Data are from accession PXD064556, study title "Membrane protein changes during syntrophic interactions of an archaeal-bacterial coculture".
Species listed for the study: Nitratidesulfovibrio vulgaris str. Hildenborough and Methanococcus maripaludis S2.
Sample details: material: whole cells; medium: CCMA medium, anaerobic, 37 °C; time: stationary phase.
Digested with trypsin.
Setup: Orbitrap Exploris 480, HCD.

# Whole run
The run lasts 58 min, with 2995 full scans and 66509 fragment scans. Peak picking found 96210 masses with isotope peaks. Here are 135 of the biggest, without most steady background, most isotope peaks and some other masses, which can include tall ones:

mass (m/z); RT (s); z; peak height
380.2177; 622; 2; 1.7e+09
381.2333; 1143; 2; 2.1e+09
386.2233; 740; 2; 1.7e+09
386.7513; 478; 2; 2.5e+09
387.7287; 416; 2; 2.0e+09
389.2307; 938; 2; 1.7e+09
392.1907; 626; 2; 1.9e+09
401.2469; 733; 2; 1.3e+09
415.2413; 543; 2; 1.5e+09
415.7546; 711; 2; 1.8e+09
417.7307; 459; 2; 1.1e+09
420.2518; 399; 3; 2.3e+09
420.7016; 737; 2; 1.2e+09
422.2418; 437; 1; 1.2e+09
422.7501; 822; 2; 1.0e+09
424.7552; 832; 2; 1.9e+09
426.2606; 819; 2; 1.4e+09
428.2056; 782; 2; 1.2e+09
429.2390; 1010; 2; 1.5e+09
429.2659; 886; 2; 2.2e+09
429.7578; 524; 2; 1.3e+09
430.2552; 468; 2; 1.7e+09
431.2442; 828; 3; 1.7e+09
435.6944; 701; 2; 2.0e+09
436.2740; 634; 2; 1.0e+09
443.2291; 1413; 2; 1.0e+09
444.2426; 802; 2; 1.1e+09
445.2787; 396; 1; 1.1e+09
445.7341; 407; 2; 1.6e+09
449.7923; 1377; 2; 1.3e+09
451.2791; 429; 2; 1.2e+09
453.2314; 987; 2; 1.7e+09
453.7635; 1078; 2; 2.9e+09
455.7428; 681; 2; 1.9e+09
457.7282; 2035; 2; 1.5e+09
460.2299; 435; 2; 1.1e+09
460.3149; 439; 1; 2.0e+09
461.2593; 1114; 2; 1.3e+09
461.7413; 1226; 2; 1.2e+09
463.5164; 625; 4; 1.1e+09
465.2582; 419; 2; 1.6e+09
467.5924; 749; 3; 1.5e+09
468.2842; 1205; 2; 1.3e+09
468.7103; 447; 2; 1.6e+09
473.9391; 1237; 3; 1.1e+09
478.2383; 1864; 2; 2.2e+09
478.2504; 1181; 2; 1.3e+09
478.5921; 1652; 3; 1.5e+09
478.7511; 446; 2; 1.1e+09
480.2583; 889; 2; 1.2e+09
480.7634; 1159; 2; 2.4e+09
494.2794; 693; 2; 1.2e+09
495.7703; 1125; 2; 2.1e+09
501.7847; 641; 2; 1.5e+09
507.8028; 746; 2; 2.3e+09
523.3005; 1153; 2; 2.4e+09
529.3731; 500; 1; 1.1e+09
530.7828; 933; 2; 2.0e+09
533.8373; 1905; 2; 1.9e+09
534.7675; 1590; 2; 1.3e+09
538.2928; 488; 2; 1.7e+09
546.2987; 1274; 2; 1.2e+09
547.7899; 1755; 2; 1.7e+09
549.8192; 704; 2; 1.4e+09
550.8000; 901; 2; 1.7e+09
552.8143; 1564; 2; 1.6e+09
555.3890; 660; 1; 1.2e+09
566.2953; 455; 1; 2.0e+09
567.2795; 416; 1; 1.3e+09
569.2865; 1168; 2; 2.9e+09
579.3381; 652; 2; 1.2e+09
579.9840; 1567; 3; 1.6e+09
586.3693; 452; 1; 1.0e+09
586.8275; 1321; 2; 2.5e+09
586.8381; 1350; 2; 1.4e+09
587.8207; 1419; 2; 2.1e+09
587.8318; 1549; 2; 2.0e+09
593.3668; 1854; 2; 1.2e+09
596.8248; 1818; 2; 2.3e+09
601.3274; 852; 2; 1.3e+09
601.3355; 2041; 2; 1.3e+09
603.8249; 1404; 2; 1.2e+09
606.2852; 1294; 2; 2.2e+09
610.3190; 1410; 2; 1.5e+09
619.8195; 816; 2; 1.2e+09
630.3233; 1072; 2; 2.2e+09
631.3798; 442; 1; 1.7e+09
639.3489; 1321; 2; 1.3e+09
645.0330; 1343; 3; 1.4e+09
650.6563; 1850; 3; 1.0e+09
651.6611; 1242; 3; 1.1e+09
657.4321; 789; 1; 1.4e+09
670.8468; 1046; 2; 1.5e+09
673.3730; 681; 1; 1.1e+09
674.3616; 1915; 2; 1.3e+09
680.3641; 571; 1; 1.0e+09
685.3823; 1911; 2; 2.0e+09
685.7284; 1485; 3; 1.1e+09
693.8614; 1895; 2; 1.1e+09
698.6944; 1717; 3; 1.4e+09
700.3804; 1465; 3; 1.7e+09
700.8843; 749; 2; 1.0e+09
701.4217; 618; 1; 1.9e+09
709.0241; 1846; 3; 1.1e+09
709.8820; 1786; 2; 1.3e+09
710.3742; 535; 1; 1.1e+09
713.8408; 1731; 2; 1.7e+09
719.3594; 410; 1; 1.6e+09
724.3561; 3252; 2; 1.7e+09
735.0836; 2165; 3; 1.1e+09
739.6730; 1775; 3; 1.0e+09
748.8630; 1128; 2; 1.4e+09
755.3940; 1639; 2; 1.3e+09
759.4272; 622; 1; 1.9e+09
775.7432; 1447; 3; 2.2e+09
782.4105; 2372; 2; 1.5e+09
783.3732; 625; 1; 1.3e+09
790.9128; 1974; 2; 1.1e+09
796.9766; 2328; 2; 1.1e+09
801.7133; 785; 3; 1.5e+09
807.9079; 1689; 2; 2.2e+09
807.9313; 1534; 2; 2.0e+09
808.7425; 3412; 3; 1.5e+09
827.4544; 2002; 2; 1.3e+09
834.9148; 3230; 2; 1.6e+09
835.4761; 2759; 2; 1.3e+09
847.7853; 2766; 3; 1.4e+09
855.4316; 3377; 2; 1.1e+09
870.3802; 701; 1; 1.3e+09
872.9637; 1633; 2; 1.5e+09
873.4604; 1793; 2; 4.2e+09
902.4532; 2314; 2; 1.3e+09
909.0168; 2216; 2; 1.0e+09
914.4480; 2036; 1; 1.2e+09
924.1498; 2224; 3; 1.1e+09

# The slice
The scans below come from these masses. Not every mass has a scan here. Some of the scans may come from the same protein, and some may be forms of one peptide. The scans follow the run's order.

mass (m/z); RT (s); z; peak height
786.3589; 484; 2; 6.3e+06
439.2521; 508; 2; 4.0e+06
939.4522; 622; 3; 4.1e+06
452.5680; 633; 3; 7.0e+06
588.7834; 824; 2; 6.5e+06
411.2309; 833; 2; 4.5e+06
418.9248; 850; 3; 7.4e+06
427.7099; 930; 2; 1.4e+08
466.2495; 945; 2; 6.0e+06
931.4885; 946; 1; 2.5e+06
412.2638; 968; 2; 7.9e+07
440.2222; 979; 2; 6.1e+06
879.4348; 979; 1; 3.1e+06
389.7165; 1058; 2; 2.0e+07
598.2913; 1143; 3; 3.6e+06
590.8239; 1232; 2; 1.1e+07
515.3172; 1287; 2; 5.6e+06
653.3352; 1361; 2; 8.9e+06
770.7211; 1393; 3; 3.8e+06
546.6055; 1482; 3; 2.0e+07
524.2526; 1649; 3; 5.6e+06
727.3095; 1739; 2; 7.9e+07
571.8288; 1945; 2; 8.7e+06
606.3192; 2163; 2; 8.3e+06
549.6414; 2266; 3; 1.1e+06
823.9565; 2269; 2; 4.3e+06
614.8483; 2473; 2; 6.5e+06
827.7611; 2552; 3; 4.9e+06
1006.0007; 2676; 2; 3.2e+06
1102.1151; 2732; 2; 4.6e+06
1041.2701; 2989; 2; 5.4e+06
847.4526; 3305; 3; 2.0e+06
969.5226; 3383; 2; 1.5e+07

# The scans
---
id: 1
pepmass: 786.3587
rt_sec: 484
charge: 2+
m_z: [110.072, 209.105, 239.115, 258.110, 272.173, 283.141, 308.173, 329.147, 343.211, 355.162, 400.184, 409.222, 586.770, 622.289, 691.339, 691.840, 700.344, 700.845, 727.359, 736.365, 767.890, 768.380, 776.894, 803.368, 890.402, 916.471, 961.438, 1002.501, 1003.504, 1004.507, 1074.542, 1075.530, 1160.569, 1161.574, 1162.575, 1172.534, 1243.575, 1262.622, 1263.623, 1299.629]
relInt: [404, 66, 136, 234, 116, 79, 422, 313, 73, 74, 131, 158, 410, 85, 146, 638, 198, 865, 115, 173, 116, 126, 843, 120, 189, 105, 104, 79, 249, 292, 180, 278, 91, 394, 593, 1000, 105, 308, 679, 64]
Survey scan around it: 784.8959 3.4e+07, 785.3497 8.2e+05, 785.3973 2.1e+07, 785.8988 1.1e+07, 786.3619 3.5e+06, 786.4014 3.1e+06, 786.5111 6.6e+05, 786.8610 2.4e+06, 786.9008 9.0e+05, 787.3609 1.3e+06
Assignment: ADAAAPNASGTSGNPDR
ID confidence: probable
Annotated peaks:
258.110: b3
283.141: int APN
329.147: b4
400.184: b5
586.770: y12++
622.289: y13++
803.368: y8
890.402: y9
961.438: y10
1172.534: y12
1243.575: y13
Probable second peptide in the scan: VAHTSASSNSGNLAPR (2+, m/z 784.90): y2 272.173, b3 308.173, y3 343.211, b4 409.222, y10 1002.501, y12 1160.569

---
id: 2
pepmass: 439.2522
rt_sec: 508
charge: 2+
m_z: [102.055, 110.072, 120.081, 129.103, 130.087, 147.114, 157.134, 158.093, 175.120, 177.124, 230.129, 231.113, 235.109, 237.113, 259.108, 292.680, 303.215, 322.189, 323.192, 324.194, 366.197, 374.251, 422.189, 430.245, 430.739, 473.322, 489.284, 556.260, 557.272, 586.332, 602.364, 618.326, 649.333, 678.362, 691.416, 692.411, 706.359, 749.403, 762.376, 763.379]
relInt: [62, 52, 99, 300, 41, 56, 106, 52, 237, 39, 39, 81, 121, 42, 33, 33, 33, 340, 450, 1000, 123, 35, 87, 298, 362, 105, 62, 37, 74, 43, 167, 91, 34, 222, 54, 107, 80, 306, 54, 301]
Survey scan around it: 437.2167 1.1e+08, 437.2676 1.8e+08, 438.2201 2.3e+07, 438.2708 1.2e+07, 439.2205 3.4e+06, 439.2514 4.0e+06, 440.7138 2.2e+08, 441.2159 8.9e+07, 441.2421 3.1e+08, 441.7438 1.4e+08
Assignment: KASTLMAR
ID confidence: probable
Runners-up: QFEAVRK, unlikely
Annotated peaks for the first candidate:
158.093: y1-NH3
175.120: y1
366.197: y7-H2O++
430.245: precursor-H2O++
430.739: precursor-NH3++
678.362: y6
749.403: y7

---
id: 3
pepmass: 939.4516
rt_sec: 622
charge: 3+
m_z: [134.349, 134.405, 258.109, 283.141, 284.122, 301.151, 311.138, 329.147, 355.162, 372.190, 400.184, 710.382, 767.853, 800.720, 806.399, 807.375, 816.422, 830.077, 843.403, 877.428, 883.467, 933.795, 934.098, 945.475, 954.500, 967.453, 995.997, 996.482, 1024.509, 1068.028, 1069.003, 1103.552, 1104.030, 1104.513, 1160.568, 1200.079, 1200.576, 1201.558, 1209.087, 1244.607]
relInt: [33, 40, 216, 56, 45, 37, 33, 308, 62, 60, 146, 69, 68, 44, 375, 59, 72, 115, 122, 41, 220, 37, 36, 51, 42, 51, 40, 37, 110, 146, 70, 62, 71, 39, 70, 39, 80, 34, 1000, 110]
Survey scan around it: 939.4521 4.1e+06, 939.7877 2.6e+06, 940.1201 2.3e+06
Relative to scan 1, the neutral mass is about 1244.63 Da heavier. Recurring here: scan 1's b3, b4 and b5. Moved by the same mass, divided by the ion's charge: that scan's y12++ to 1209.087 (y25++ here), y13++ to 1244.607 (y26++ here).
Assignment: ADAAAPNASGTSGNPDRATHAPAETAPAAR
ID confidence: probable
Annotated peaks:
258.109: b3
283.141: int APN
301.151: a4
311.138: b4-H2O
329.147: b4
372.190: a5
400.184: b5
710.382: y14++
816.422: y16++
877.428: y28+++
883.467: y9
933.795: precursor-NH3+++
945.475: y19++
954.500: y10
967.453: b21++
995.997: y20++
1024.509: y21++
1068.028: y22++
1103.552: y23++
1160.568: y24++
1200.079: y25-H2O++
1200.576: y25-NH3++
1209.087: y25++
1244.607: y26++

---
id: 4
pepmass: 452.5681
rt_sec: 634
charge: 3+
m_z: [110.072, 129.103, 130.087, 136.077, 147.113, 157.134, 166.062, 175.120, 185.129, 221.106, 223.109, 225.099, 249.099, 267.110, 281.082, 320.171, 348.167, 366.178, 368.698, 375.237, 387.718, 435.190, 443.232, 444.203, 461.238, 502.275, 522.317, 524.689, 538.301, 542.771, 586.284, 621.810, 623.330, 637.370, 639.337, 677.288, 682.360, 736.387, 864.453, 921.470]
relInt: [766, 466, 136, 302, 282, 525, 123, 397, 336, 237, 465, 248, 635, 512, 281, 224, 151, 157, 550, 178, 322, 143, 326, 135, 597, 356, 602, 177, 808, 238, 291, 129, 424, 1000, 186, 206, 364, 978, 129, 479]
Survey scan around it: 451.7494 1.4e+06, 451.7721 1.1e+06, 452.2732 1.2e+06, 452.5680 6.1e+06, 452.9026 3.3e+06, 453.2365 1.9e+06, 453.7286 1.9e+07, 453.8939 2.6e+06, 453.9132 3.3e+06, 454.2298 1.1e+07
Assignment: LASYGGAPHGNGVR
ID confidence: confident
Annotated peaks:
110.072: imm H
136.077: imm Y
157.134: a2
175.120: y1
185.129: b2
320.171: y6++
368.698: y7++
461.238: y10++
502.275: y5
542.771: y11++
586.284: y12++
621.810: y13++
639.337: y6
736.387: y7
864.453: y9
921.470: y10

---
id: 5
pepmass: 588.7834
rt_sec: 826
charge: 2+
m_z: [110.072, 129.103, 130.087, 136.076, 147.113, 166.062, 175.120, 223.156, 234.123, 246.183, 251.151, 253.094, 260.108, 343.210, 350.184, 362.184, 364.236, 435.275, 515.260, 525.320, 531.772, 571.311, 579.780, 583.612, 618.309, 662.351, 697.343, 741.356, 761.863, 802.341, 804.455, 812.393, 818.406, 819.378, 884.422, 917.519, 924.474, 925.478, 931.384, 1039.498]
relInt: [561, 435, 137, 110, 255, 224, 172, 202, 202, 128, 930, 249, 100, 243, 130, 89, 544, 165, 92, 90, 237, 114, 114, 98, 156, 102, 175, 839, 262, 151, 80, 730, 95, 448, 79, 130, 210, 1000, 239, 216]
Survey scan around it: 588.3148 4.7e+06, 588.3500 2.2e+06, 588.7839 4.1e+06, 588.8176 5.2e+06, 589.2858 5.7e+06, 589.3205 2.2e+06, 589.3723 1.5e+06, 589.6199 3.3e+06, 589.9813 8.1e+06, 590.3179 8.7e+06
Assignment: HDGLTYDEVK
ID confidence: confident
Annotated peaks:
110.072: imm H
129.103: y1-H2O
130.087: y1-NH3
136.076: imm Y
147.113: y1
246.183: y2
253.094: b2
579.780: precursor-H2O++
802.341: b7
924.474: y8
931.384: b8
1039.498: y9
Probable second peptide in the scan: LHLAPEGDAPR (2+, m/z 588.31): y1 175.120, b2 251.151, y3 343.210, b3 364.236, b4 435.275, y5 515.260, y7 741.356, y8 812.393, y9 925.478

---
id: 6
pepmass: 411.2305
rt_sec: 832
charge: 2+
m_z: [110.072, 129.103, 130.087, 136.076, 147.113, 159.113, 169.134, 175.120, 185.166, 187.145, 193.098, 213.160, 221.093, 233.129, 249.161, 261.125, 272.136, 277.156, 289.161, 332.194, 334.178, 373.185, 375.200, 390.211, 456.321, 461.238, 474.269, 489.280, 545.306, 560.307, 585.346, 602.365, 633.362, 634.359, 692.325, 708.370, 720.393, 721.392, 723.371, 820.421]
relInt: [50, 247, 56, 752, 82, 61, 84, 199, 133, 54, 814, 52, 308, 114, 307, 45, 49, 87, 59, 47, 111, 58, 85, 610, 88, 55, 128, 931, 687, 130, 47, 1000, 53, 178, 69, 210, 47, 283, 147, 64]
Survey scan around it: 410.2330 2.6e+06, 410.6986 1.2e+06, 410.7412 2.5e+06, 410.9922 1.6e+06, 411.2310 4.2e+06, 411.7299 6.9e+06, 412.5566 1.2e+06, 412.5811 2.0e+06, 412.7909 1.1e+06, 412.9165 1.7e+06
Assignment: LYAVAER
ID confidence: confident
Annotated peaks:
136.076: imm Y
175.120: y1
249.161: a2
277.156: b2
334.178: int YAV
375.200: y3
474.269: y4
545.306: y5
708.370: y6

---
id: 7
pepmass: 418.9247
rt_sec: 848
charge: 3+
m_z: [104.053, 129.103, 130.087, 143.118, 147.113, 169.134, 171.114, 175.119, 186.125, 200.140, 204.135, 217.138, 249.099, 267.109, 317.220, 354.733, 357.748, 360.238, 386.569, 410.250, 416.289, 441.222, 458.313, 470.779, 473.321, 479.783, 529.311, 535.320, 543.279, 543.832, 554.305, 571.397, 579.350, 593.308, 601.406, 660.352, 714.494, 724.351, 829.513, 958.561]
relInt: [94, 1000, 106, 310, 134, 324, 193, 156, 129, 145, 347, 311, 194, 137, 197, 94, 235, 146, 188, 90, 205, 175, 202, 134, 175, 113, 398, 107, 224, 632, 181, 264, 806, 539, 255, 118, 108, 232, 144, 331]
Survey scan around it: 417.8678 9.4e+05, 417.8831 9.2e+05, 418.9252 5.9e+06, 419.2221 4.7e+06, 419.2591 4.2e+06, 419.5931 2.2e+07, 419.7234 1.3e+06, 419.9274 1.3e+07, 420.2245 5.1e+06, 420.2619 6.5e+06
Assignment: ASGIKDPLLGKR
ID confidence: possible
Runners-up: VIAIANQKGGVGK, unlikely
Annotated peaks for the first candidate:
175.119: y1
360.238: y3
473.321: y4

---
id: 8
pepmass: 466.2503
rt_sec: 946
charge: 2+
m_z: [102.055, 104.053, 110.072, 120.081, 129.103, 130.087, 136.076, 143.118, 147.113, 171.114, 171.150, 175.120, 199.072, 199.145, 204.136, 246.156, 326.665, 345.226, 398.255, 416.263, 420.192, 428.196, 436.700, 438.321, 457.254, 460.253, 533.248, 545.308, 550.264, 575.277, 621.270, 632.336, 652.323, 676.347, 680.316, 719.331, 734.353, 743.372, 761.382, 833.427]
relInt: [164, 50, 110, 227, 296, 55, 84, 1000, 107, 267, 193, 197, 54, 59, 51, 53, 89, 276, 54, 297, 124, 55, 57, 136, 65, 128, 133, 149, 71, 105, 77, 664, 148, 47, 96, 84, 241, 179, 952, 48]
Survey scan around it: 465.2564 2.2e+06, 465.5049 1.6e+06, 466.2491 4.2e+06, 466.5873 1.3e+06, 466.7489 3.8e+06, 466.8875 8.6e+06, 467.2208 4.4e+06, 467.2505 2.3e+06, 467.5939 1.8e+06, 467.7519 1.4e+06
Assignment: GIESEAGLR
ID confidence: confident
Annotated peaks:
102.055: imm E
143.118: a2
171.114: b2
175.120: y1
345.226: y3
398.255: y4-H2O
416.263: y4
545.308: y5
632.336: y6
743.372: y7-H2O
761.382: y7
Probable second peptide in the scan: FRDGGFSGDDVAR (3+, m/z 466.88): y2 246.156, y4 460.253, b5 533.248, y5 575.277, b6 680.316, y7 719.331

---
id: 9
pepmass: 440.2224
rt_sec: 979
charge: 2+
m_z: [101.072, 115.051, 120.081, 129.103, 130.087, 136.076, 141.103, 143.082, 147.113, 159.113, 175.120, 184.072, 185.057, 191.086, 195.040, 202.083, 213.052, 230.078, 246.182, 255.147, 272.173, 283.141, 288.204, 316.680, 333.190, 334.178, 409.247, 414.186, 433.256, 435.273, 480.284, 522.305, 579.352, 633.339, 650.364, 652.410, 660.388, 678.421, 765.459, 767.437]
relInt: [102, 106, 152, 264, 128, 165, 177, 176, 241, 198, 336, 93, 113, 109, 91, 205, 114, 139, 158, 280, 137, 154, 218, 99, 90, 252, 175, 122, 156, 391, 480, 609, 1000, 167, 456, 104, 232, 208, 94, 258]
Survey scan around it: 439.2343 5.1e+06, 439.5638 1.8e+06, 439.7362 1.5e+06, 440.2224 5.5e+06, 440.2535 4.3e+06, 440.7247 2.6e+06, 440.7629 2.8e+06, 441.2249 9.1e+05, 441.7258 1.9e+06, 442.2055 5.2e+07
Assignment: DNQSFIR
ID confidence: confident
Annotated peaks:
101.072: imm Q
120.081: imm F
175.120: y1
202.083: a2
213.052: b2-NH3
230.078: b2
288.204: y2
316.680: y5-H2O++
435.273: y3
522.305: y4
633.339: y5-NH3
650.364: y5
Probable second peptide in the scan: GGSVVAYVK (2+, m/z 440.25): b2 115.051, y1 147.113, y2 246.182, y3 409.247, y4 480.284, y5 579.352, y6 678.421

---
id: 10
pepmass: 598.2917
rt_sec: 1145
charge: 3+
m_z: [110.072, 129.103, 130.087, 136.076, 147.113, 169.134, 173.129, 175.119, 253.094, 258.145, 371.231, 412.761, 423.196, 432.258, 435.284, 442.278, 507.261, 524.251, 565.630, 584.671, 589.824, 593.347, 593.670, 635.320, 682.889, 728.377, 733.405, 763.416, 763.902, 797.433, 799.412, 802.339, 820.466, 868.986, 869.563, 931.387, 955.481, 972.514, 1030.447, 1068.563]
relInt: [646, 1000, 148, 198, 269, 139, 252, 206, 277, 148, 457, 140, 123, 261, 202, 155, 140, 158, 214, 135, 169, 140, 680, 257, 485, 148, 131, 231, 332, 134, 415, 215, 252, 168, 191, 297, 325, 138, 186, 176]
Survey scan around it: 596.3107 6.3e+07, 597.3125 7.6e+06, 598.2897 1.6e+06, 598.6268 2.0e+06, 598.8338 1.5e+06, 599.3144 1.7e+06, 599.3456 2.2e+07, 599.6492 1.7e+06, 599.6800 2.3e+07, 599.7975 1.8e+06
Against scan 5, the neutral mass is about 616.30 Da heavier. The peaks in common include scan 5's b2, b7, b8 and y1.
Assignment: HDGLTYDEVKQTMQK
ID confidence: confident
Annotated peaks:
110.072: imm H
129.103: y1-H2O
130.087: y1-NH3
136.076: imm Y
147.113: y1
253.094: b2
258.145: y2-NH3
423.196: b4
507.261: y4
524.251: b5
635.320: y5
763.416: y6
802.339: b7
931.387: b8
1030.447: b9

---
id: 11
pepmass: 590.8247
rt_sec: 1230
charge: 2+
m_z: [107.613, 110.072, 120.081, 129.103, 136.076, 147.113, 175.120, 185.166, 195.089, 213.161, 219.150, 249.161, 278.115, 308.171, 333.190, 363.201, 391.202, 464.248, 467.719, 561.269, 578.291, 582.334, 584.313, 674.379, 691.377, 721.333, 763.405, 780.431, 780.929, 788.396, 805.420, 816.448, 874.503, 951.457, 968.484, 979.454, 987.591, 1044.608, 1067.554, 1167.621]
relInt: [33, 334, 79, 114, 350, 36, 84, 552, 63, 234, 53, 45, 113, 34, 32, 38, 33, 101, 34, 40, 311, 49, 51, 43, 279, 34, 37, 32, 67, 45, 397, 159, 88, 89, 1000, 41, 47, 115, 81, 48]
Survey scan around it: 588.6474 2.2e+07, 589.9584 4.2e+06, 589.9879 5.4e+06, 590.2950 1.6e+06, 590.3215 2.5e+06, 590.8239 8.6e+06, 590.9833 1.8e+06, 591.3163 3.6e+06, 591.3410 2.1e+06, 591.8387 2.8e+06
Assignment: LVYNLNTTSR
ID confidence: confident
Annotated peaks:
136.076: imm Y
175.120: y1
185.166: a2
213.161: b2
278.115: int YN
363.201: y3
391.202: int YNL
464.248: y4
561.269: y5-NH3
578.291: y5
691.377: y6
788.396: y7-NH3
805.420: y7
951.457: y8-NH3
968.484: y8
1067.554: y9
Probable second peptide in the scan: HGITVIIDSAR (2+, m/z 591.34): b2 195.089, b3 308.171, y3 333.190, y8 874.503, y9 987.591, y10 1044.608

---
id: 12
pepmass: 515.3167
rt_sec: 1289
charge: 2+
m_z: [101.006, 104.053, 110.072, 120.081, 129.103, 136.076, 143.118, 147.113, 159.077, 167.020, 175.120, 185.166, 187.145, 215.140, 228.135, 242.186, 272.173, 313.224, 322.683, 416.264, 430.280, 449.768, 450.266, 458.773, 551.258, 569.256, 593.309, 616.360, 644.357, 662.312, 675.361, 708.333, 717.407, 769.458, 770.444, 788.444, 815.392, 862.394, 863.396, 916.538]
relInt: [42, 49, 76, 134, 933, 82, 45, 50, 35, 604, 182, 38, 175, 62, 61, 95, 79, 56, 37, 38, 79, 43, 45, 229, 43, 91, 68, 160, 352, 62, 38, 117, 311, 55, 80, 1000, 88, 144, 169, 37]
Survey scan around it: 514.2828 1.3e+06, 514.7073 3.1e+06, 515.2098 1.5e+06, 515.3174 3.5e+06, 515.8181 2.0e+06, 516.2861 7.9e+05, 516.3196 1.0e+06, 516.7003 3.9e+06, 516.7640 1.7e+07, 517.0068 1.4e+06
Assignment: LKATWAALR
ID confidence: confident
Annotated peaks:
175.120: y1
242.186: b2
313.224: b3
430.280: y4
449.768: y8-H2O++
450.266: y8-H2O++ isotope
458.773: y8++
616.360: y5
717.407: y6
788.444: y7
916.538: y8

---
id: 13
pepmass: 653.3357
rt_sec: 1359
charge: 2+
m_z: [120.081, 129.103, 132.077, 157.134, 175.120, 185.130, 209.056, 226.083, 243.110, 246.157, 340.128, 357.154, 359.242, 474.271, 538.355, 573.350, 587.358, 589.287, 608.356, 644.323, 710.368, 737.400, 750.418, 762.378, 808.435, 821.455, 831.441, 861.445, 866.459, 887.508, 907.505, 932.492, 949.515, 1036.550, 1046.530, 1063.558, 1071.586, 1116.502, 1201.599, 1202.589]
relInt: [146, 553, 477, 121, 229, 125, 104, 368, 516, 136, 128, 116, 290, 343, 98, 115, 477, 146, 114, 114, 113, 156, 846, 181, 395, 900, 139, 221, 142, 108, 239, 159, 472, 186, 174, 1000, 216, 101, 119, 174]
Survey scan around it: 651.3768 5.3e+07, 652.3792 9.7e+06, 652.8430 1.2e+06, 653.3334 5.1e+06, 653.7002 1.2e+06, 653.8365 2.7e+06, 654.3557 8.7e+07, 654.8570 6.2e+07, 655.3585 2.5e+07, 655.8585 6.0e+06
Assignment: NQNQAYLDIAR
ID confidence: confident
Annotated peaks:
157.134: int IA-CO
175.120: y1
185.130: int IA
226.083: b2-NH3
243.110: b2
246.157: y2
340.128: b3-NH3
357.154: b3
359.242: y3
474.271: y4
587.358: y5
644.323: precursor-H2O++
750.418: y6
821.455: y7
932.492: y8-NH3
949.515: y8
1046.530: y9-NH3
1063.558: y9
Probable second peptide in the scan: IKQIEAGFPIVSENERK (3+, m/z 653.37): y6 762.378, y7 861.445, b8 887.508, y9 1071.586

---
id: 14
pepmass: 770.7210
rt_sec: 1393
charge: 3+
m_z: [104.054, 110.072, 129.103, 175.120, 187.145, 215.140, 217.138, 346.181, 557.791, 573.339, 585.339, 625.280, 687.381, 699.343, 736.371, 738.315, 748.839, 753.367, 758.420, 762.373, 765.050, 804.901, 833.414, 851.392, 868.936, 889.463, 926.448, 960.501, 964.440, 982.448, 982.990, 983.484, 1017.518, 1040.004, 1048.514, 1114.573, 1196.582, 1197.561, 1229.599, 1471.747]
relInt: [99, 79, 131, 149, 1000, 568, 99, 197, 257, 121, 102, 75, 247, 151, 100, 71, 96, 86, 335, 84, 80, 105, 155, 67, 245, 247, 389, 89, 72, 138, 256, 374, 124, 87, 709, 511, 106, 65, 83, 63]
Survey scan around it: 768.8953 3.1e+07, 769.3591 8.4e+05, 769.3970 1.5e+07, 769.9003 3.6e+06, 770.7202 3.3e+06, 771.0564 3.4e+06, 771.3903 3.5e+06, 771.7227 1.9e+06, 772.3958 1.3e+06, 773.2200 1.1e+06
Assignment: TIMIDAGHGGKDPGAMANGIVER
ID confidence: confident
Annotated peaks:
104.054: imm M
110.072: imm H
175.120: y1
187.145: a2
215.140: b2
346.181: b3
557.791: y11++
573.339: y5
687.381: y6
699.343: y14-NH3++
736.371: y15++
758.420: y7
765.050: precursor-NH3+++
804.901: y16++
833.414: y17++
868.936: y18++
889.463: y8
926.448: y19++
960.501: y9
982.990: y20++
983.484: y20++ isotope
1017.518: y10
1040.004: y21-NH3++
1048.514: y21++
1114.573: y11
1196.582: b12
1229.599: y12
1471.747: y15

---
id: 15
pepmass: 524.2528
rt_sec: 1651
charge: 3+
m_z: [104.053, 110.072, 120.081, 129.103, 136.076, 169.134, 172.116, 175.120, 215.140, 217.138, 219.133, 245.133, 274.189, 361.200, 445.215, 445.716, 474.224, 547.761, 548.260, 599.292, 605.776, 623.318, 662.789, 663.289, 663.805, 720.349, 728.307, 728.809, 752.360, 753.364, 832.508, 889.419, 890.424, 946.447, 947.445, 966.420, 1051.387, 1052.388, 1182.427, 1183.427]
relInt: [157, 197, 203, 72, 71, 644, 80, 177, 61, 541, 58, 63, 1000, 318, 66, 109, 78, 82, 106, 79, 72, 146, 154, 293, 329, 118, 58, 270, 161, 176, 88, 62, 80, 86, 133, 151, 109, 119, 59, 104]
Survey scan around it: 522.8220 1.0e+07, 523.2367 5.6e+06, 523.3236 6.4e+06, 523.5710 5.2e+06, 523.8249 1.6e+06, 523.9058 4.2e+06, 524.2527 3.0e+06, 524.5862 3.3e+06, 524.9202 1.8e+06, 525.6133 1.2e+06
Assignment: MIESYLDRSDWR
ID confidence: probable
Annotated peaks:
104.053: imm M
136.076: imm Y
175.120: y1
217.138: a2
245.133: b2
361.200: y2
548.260: b9++
599.292: y9++
605.776: b10++
663.805: y10++
720.349: y11++
Probable second peptide in the scan: LMDDFGHESFDVR (3+, m/z 523.24): y2 274.189, y5 623.318, y6 752.360, y7 889.419, y8 946.447

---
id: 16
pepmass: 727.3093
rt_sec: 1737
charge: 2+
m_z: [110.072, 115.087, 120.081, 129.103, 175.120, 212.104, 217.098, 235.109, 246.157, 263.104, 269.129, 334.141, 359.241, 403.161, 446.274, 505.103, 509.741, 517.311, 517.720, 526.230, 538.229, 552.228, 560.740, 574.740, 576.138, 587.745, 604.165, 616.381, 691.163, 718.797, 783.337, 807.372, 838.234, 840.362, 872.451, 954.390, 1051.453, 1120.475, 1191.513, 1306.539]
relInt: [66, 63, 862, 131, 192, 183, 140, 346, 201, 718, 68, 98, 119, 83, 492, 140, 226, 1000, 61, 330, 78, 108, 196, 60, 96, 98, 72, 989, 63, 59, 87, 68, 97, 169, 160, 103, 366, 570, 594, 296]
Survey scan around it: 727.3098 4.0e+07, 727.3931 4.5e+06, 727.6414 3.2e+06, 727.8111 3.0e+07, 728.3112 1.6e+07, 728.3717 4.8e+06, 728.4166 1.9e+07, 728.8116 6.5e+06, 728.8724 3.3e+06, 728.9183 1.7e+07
Assignment: unassigned

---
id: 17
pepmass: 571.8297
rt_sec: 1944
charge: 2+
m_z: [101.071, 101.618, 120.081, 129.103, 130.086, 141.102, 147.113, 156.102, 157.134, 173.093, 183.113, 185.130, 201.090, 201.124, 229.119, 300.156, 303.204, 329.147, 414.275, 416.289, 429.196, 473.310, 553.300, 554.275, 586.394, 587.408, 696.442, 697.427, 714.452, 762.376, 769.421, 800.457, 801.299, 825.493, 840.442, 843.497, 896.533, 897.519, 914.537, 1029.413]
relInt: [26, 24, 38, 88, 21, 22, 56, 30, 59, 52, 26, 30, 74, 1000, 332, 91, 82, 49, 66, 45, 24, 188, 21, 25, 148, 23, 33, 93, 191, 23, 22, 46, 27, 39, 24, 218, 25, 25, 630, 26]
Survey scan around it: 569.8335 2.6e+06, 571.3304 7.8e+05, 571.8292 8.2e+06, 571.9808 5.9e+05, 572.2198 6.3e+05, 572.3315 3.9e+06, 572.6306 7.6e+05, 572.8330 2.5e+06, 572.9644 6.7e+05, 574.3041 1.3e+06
Assignment: DIAEQLGLGVK
ID confidence: confident
Annotated peaks:
101.071: imm Q
129.103: y1-H2O
130.086: y1-NH3
147.113: y1
157.134: int IA-CO
173.093: int AE-CO
185.130: int IA
201.090: int AE
201.124: a2
229.119: b2
300.156: b3
303.204: y3
329.147: int AEQ
416.289: y4
429.196: b4
473.310: y5
586.394: y6
697.427: y7-NH3
714.452: y7
825.493: y8-H2O
840.442: b8
843.497: y8
914.537: y9

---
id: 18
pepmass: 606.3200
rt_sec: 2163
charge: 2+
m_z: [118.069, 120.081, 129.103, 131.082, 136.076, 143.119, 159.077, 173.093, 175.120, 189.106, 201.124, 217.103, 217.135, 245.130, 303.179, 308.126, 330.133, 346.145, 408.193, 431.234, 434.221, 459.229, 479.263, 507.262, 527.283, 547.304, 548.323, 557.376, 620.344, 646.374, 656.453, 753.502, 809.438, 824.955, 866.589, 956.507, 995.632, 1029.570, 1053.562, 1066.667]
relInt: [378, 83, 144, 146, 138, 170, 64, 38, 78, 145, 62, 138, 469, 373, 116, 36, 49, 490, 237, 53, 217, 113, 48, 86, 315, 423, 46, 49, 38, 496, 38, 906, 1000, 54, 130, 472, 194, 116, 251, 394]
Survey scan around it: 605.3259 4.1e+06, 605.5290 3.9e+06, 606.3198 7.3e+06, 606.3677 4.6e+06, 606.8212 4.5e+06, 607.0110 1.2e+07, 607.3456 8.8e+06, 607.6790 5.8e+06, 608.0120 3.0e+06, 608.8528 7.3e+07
Assignment: SAPFYVLMGAR
ID confidence: confident
Annotated peaks:
120.081: imm F
131.082: a2
136.076: imm Y
159.077: b2
175.120: y1
217.135: int PF-CO
245.130: int PF
303.179: y3
408.193: int PFY
434.221: y4
507.262: int PFYV
527.283: y9++
547.304: y5
620.344: int PFYVL
646.374: y6
809.438: y7
956.507: y8
1053.562: y9

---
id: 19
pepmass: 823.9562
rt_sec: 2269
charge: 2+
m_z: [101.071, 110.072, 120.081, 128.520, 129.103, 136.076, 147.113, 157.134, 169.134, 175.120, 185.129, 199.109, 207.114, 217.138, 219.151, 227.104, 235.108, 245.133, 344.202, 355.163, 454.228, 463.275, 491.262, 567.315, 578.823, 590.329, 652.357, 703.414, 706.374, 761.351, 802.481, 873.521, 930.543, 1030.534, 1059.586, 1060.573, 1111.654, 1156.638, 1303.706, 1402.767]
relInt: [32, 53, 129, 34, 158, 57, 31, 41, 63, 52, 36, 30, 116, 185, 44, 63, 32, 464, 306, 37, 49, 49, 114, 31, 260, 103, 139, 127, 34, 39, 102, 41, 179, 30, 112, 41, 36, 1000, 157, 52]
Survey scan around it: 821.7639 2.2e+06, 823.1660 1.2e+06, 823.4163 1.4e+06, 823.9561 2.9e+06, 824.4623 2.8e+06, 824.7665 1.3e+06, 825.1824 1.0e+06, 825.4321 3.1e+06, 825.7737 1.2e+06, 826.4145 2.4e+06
Assignment: LMVFPEGAVIVGATSR
ID confidence: confident
Annotated peaks:
120.081: imm F
175.120: y1
199.109: int PE-CO
217.138: a2
227.104: int PE
245.133: b2
344.202: b3
355.163: int PEGA
454.228: int PEGAV
567.315: int PEGAVI
578.823: y12++
590.329: y6
652.357: y13++
703.414: y7
802.481: y8
873.521: y9
930.543: y10
1059.586: y11
1303.706: y13
1402.767: y14

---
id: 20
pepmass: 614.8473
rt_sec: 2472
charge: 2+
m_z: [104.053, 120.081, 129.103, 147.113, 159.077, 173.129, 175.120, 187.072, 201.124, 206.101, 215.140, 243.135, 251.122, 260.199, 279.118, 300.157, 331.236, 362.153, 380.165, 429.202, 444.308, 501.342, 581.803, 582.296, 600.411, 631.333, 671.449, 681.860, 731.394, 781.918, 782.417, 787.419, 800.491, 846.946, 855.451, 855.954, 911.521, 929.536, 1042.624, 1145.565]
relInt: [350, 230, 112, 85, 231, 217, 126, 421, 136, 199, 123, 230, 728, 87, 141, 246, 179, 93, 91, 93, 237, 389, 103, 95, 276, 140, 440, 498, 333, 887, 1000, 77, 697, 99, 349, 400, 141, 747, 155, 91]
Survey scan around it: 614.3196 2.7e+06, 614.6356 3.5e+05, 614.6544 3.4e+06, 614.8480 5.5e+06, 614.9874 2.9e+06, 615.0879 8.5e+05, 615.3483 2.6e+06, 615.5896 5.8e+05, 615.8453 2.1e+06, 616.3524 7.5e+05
Assignment: DALEEAVGLALK
ID confidence: confident
Annotated peaks:
129.103: y1-H2O
147.113: y1
159.077: a2
187.072: b2
260.199: y2
300.157: b3
331.236: y3
429.202: b4
501.342: y5
600.411: y6
671.449: y7
800.491: y8
911.521: y9-H2O
929.536: y9
1042.624: y10

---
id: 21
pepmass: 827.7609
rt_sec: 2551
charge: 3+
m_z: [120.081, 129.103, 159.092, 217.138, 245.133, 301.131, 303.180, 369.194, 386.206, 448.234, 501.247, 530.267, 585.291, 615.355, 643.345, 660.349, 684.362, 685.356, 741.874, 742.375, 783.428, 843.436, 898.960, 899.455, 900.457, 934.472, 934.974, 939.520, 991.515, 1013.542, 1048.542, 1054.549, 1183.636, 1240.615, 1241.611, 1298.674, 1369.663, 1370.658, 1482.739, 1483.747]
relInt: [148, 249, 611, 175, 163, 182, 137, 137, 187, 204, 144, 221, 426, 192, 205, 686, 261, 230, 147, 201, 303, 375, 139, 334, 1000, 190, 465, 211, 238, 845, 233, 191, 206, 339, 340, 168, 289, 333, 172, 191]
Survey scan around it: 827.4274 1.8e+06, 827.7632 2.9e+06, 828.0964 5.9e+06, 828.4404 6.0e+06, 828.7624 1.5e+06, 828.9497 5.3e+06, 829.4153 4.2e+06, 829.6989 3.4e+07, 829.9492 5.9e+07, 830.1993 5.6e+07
Assignment: LSWNLATNVIEGEDGVVVHWSR
ID confidence: confident
Annotated peaks:
159.092: imm W
301.131: int WN
369.194: b3-H2O
386.206: int ATNV
448.234: y3
501.247: b4
585.291: y4
684.362: y5
741.874: y13++
742.375: y13++ isotope
783.428: y6
898.960: y16++
900.457: b8
934.472: y17++
939.520: y8
1054.549: y9
1240.615: y11
1241.611: y11 isotope
1298.674: b12
1369.663: y12
1370.658: y12 isotope
1482.739: y13
1483.747: y13 isotope

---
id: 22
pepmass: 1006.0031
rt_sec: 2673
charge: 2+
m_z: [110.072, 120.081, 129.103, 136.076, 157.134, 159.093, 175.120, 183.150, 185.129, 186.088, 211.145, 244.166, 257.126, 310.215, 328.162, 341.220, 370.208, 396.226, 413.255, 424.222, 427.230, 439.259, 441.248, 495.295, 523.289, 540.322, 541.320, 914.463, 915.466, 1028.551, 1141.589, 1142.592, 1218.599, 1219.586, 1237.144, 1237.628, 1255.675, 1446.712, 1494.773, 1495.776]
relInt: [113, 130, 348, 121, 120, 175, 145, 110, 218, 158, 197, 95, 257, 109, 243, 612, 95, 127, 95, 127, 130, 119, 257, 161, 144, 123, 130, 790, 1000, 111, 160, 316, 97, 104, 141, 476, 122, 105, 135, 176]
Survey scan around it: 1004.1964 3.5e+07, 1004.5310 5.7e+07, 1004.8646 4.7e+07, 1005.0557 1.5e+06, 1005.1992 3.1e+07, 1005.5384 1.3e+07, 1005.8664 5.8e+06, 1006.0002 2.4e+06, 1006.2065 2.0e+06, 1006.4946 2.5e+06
Assignment: WGGQSPFTNFTFDLAPPK via the M+1 peak
ID confidence: possible
Annotated peaks:
120.081: imm F
129.103: y1-H2O
159.093: imm W
244.166: y2
341.220: y3
1494.773: y13
1495.776: y13 isotope

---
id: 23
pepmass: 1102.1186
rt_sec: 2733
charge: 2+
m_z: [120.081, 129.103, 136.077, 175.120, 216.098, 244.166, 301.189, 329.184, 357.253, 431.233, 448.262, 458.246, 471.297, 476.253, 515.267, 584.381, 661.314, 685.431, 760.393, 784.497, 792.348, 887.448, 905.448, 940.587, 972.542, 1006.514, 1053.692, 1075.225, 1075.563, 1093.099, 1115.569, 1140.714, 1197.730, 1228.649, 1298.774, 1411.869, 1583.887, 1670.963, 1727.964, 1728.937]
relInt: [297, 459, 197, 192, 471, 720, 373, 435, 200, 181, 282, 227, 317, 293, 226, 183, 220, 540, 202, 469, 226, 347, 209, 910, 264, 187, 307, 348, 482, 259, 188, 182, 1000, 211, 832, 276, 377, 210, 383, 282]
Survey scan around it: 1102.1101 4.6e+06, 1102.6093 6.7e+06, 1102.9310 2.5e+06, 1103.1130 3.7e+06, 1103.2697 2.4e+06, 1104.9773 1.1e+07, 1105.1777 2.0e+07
Assignment: TGGLFGSGDLTGSIGVVTLNLPK
ID confidence: probable
Annotated peaks:
120.081: imm F
129.103: y1-H2O
216.098: b3
244.166: y2
301.189: a4
329.184: b4
357.253: y3
448.262: a5
458.246: b5-H2O
471.297: y4
476.253: b5
515.267: b6-H2O
584.381: y5
685.431: y6
784.497: y7
792.348: b9
887.448: b10-H2O
905.448: b10
940.587: y9
1053.692: y10
1093.099: precursor-H2O++
1140.714: y11
1197.730: y12
1298.774: y13
1411.869: y14
1583.887: y16
1670.963: y17
1727.964: y18

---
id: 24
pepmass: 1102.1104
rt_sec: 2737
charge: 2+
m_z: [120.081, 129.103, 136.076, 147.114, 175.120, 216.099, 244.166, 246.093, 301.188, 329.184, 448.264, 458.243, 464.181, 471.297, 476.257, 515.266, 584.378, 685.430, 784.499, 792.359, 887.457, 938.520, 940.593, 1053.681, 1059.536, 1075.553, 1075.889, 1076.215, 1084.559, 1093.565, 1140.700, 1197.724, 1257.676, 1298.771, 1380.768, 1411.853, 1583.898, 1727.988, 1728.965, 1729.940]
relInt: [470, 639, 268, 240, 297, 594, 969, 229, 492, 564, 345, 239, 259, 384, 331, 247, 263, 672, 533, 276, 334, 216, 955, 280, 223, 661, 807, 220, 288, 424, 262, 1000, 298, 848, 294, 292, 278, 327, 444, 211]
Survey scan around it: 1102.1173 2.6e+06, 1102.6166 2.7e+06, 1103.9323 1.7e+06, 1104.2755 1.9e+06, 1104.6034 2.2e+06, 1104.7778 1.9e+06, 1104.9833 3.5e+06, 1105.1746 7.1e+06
The same precursor as scan 23 and at about the same time. Shared peaks include that scan's y9, y10, y11, y12, y13, y14, y16 and y18.
Assignment: TGGLFGSGDLTGSIGVVTLNLPK
ID confidence: confident
Annotated peaks:
120.081: imm F
129.103: y1-H2O
147.114: y1
216.099: b3
244.166: y2
301.188: a4
329.184: b4
458.243: b5-H2O
471.297: y4
476.257: b5
515.266: b6-H2O
584.378: y5
685.430: y6
784.499: y7
792.359: b9
940.593: y9
1053.681: y10
1140.700: y11
1197.724: y12
1298.771: y13
1411.853: y14
1583.898: y16
1727.988: y18

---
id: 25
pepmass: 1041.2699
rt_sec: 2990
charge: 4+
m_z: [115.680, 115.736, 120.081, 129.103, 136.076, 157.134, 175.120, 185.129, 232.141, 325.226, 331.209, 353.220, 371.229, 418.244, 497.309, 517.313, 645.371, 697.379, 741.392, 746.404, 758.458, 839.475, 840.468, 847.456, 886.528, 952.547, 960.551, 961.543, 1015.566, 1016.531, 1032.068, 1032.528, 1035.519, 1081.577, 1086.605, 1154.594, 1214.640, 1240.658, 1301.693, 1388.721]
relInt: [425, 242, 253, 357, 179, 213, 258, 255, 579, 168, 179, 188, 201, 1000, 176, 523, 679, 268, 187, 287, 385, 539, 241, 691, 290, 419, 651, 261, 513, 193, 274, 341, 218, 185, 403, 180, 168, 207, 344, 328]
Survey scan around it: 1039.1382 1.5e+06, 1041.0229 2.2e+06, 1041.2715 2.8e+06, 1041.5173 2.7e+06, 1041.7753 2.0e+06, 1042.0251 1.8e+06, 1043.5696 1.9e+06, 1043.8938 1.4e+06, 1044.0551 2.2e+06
Assignment: no peptide assigned

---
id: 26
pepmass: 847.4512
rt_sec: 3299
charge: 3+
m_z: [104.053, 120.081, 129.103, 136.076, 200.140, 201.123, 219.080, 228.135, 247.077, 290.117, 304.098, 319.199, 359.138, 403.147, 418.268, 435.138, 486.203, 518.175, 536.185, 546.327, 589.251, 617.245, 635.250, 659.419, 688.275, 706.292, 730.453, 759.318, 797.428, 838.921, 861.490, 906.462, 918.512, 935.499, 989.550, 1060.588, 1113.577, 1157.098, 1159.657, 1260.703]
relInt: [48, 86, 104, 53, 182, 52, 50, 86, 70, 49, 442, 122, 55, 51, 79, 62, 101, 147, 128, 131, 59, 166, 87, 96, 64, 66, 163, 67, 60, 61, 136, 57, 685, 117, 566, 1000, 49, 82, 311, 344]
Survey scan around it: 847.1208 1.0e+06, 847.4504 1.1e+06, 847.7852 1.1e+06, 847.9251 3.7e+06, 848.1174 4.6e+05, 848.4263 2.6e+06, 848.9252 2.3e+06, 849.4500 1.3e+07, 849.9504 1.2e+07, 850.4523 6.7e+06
Assignment: unassigned

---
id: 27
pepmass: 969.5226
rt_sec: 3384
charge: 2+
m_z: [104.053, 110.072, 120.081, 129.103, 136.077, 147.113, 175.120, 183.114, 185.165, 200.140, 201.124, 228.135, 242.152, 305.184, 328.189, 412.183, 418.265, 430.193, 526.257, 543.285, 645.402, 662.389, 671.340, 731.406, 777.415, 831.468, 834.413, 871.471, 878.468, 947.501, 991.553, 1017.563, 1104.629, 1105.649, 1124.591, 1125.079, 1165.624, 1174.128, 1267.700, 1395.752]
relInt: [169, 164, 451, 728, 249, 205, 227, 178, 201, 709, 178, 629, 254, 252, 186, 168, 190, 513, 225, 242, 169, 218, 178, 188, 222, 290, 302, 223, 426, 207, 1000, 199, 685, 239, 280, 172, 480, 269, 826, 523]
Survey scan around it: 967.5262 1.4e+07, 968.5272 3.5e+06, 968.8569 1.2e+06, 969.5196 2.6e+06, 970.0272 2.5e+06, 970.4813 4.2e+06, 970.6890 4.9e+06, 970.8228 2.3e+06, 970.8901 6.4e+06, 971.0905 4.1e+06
Assignment: NLSDLQYILTDLMLSAK
ID confidence: confident
Annotated peaks:
104.053: imm M
129.103: y1-H2O
136.077: imm Y
147.113: y1
200.140: a2
201.124: y2-NH3
228.135: b2
242.152: int LQ
305.184: y3
412.183: b4-H2O
418.265: y4
430.193: b4
526.257: b5-NH3
543.285: b5
662.389: y6
671.340: b6
777.415: y7
834.413: b7
878.468: y8
947.501: b8
991.553: y9
1104.629: y10
1267.700: y11
1395.752: y12

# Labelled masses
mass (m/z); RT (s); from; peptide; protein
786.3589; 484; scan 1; ADAAAPNASGTSGNPDR; LPS export ABC transporter periplasmic protein LptC (Q72BK9)
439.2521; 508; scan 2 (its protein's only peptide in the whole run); KASTLMAR; L-serine ammonia-lyase (Q72A50) (rests on one peptide)
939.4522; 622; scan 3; ADAAAPNASGTSGNPDRATHAPAETAPAAR; LPS export ABC transporter periplasmic protein LptC (Q72BK9)
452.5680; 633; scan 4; LASYGGAPHGNGVR; N-acetylmuramoyl-L-alanine amidase (Q729I0)
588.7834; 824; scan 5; HDGLTYDEVK; Anaerobic ribonucleoside-triphosphate reductase, putative (Q727A8)
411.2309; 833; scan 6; LYAVAER; Anaerobic ribonucleoside-triphosphate reductase, putative (Q727A8)
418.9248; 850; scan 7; ASGIKDPLLGKR (uncertain); Anaerobic ribonucleoside-triphosphate reductase, putative (Q727A8), if the peptide is right
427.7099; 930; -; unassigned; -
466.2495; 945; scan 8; GIESEAGLR; Anaerobic ribonucleoside-triphosphate reductase, putative (Q727A8)
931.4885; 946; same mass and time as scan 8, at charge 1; GIESEAGLR; Anaerobic ribonucleoside-triphosphate reductase, putative (Q727A8)
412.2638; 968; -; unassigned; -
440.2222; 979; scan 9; DNQSFIR; LPS export ABC transporter periplasmic protein LptC (Q72BK9)
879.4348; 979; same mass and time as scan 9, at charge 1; DNQSFIR; LPS export ABC transporter periplasmic protein LptC (Q72BK9)
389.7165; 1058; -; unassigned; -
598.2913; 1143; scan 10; HDGLTYDEVKQTMQK; Anaerobic ribonucleoside-triphosphate reductase, putative (Q727A8)
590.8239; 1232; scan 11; LVYNLNTTSR; Anaerobic ribonucleoside-triphosphate reductase, putative (Q727A8)
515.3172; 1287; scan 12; LKATWAALR; LPS export ABC transporter periplasmic protein LptC (Q72BK9)
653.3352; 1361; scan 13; NQNQAYLDIAR; Anaerobic ribonucleoside-triphosphate reductase, putative (Q727A8)
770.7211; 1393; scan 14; TIMIDAGHGGKDPGAMANGIVER; N-acetylmuramoyl-L-alanine amidase (Q729I0)
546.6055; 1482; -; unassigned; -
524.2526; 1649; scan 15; MIESYLDRSDWR; Anaerobic ribonucleoside-triphosphate reductase, putative (Q727A8)
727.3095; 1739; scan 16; unassigned; -
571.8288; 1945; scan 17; DIAEQLGLGVK; N-acetylmuramoyl-L-alanine amidase (Q729I0)
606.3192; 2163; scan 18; SAPFYVLMGAR; N-acetylmuramoyl-L-alanine amidase (Q729I0)
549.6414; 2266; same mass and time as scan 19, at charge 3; LMVFPEGAVIVGATSR; LPS export ABC transporter periplasmic protein LptC (Q72BK9)
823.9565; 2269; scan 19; LMVFPEGAVIVGATSR; LPS export ABC transporter periplasmic protein LptC (Q72BK9)
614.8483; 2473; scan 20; DALEEAVGLALK; LPS export ABC transporter periplasmic protein LptC (Q72BK9)
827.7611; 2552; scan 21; LSWNLATNVIEGEDGVVVHWSR; LPS export ABC transporter periplasmic protein LptC (Q72BK9)
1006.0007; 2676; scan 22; WGGQSPFTNFTFDLAPPK via the M+1 peak (uncertain); Anaerobic ribonucleoside-triphosphate reductase, putative (Q727A8), if the peptide is right
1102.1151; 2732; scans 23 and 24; TGGLFGSGDLTGSIGVVTLNLPK; Anaerobic ribonucleoside-triphosphate reductase, putative (Q727A8)
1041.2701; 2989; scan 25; unassigned; -
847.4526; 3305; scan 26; unassigned; -
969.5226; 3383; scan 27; NLSDLQYILTDLMLSAK; N-acetylmuramoyl-L-alanine amidase (Q729I0)

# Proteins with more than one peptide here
- Scans 1, 3, 9, 12, 19, 20 and 21: 7 peptides of LPS export ABC transporter periplasmic protein LptC (DVU_1626, Q72BK9, Nitratidesulfovibrio vulgaris). These scans cover residues 39-50, 66-74, 109-115, 142-157 and 163-214 of its 214 residues.
- Scans 4, 14, 17, 18 and 27: 5 peptides of N-acetylmuramoyl-L-alanine amidase (DVU_2371, Q729I0, Nitratidesulfovibrio vulgaris). These scans cover residues 310-343, 434-450 and 469-493 of its 543 residues.
- Scans 5, 6, 8, 10, 11, 13, 15, 23 and 24: 8 peptides of Anaerobic ribonucleoside-triphosphate reductase, putative (DVU_2947, Q727A8, Nitratidesulfovibrio vulgaris). These scans cover residues 74-80, 93-115, 236-260, 390-412 and 488-496 of its 689 residues. Scans 7 and 22 may belong here too.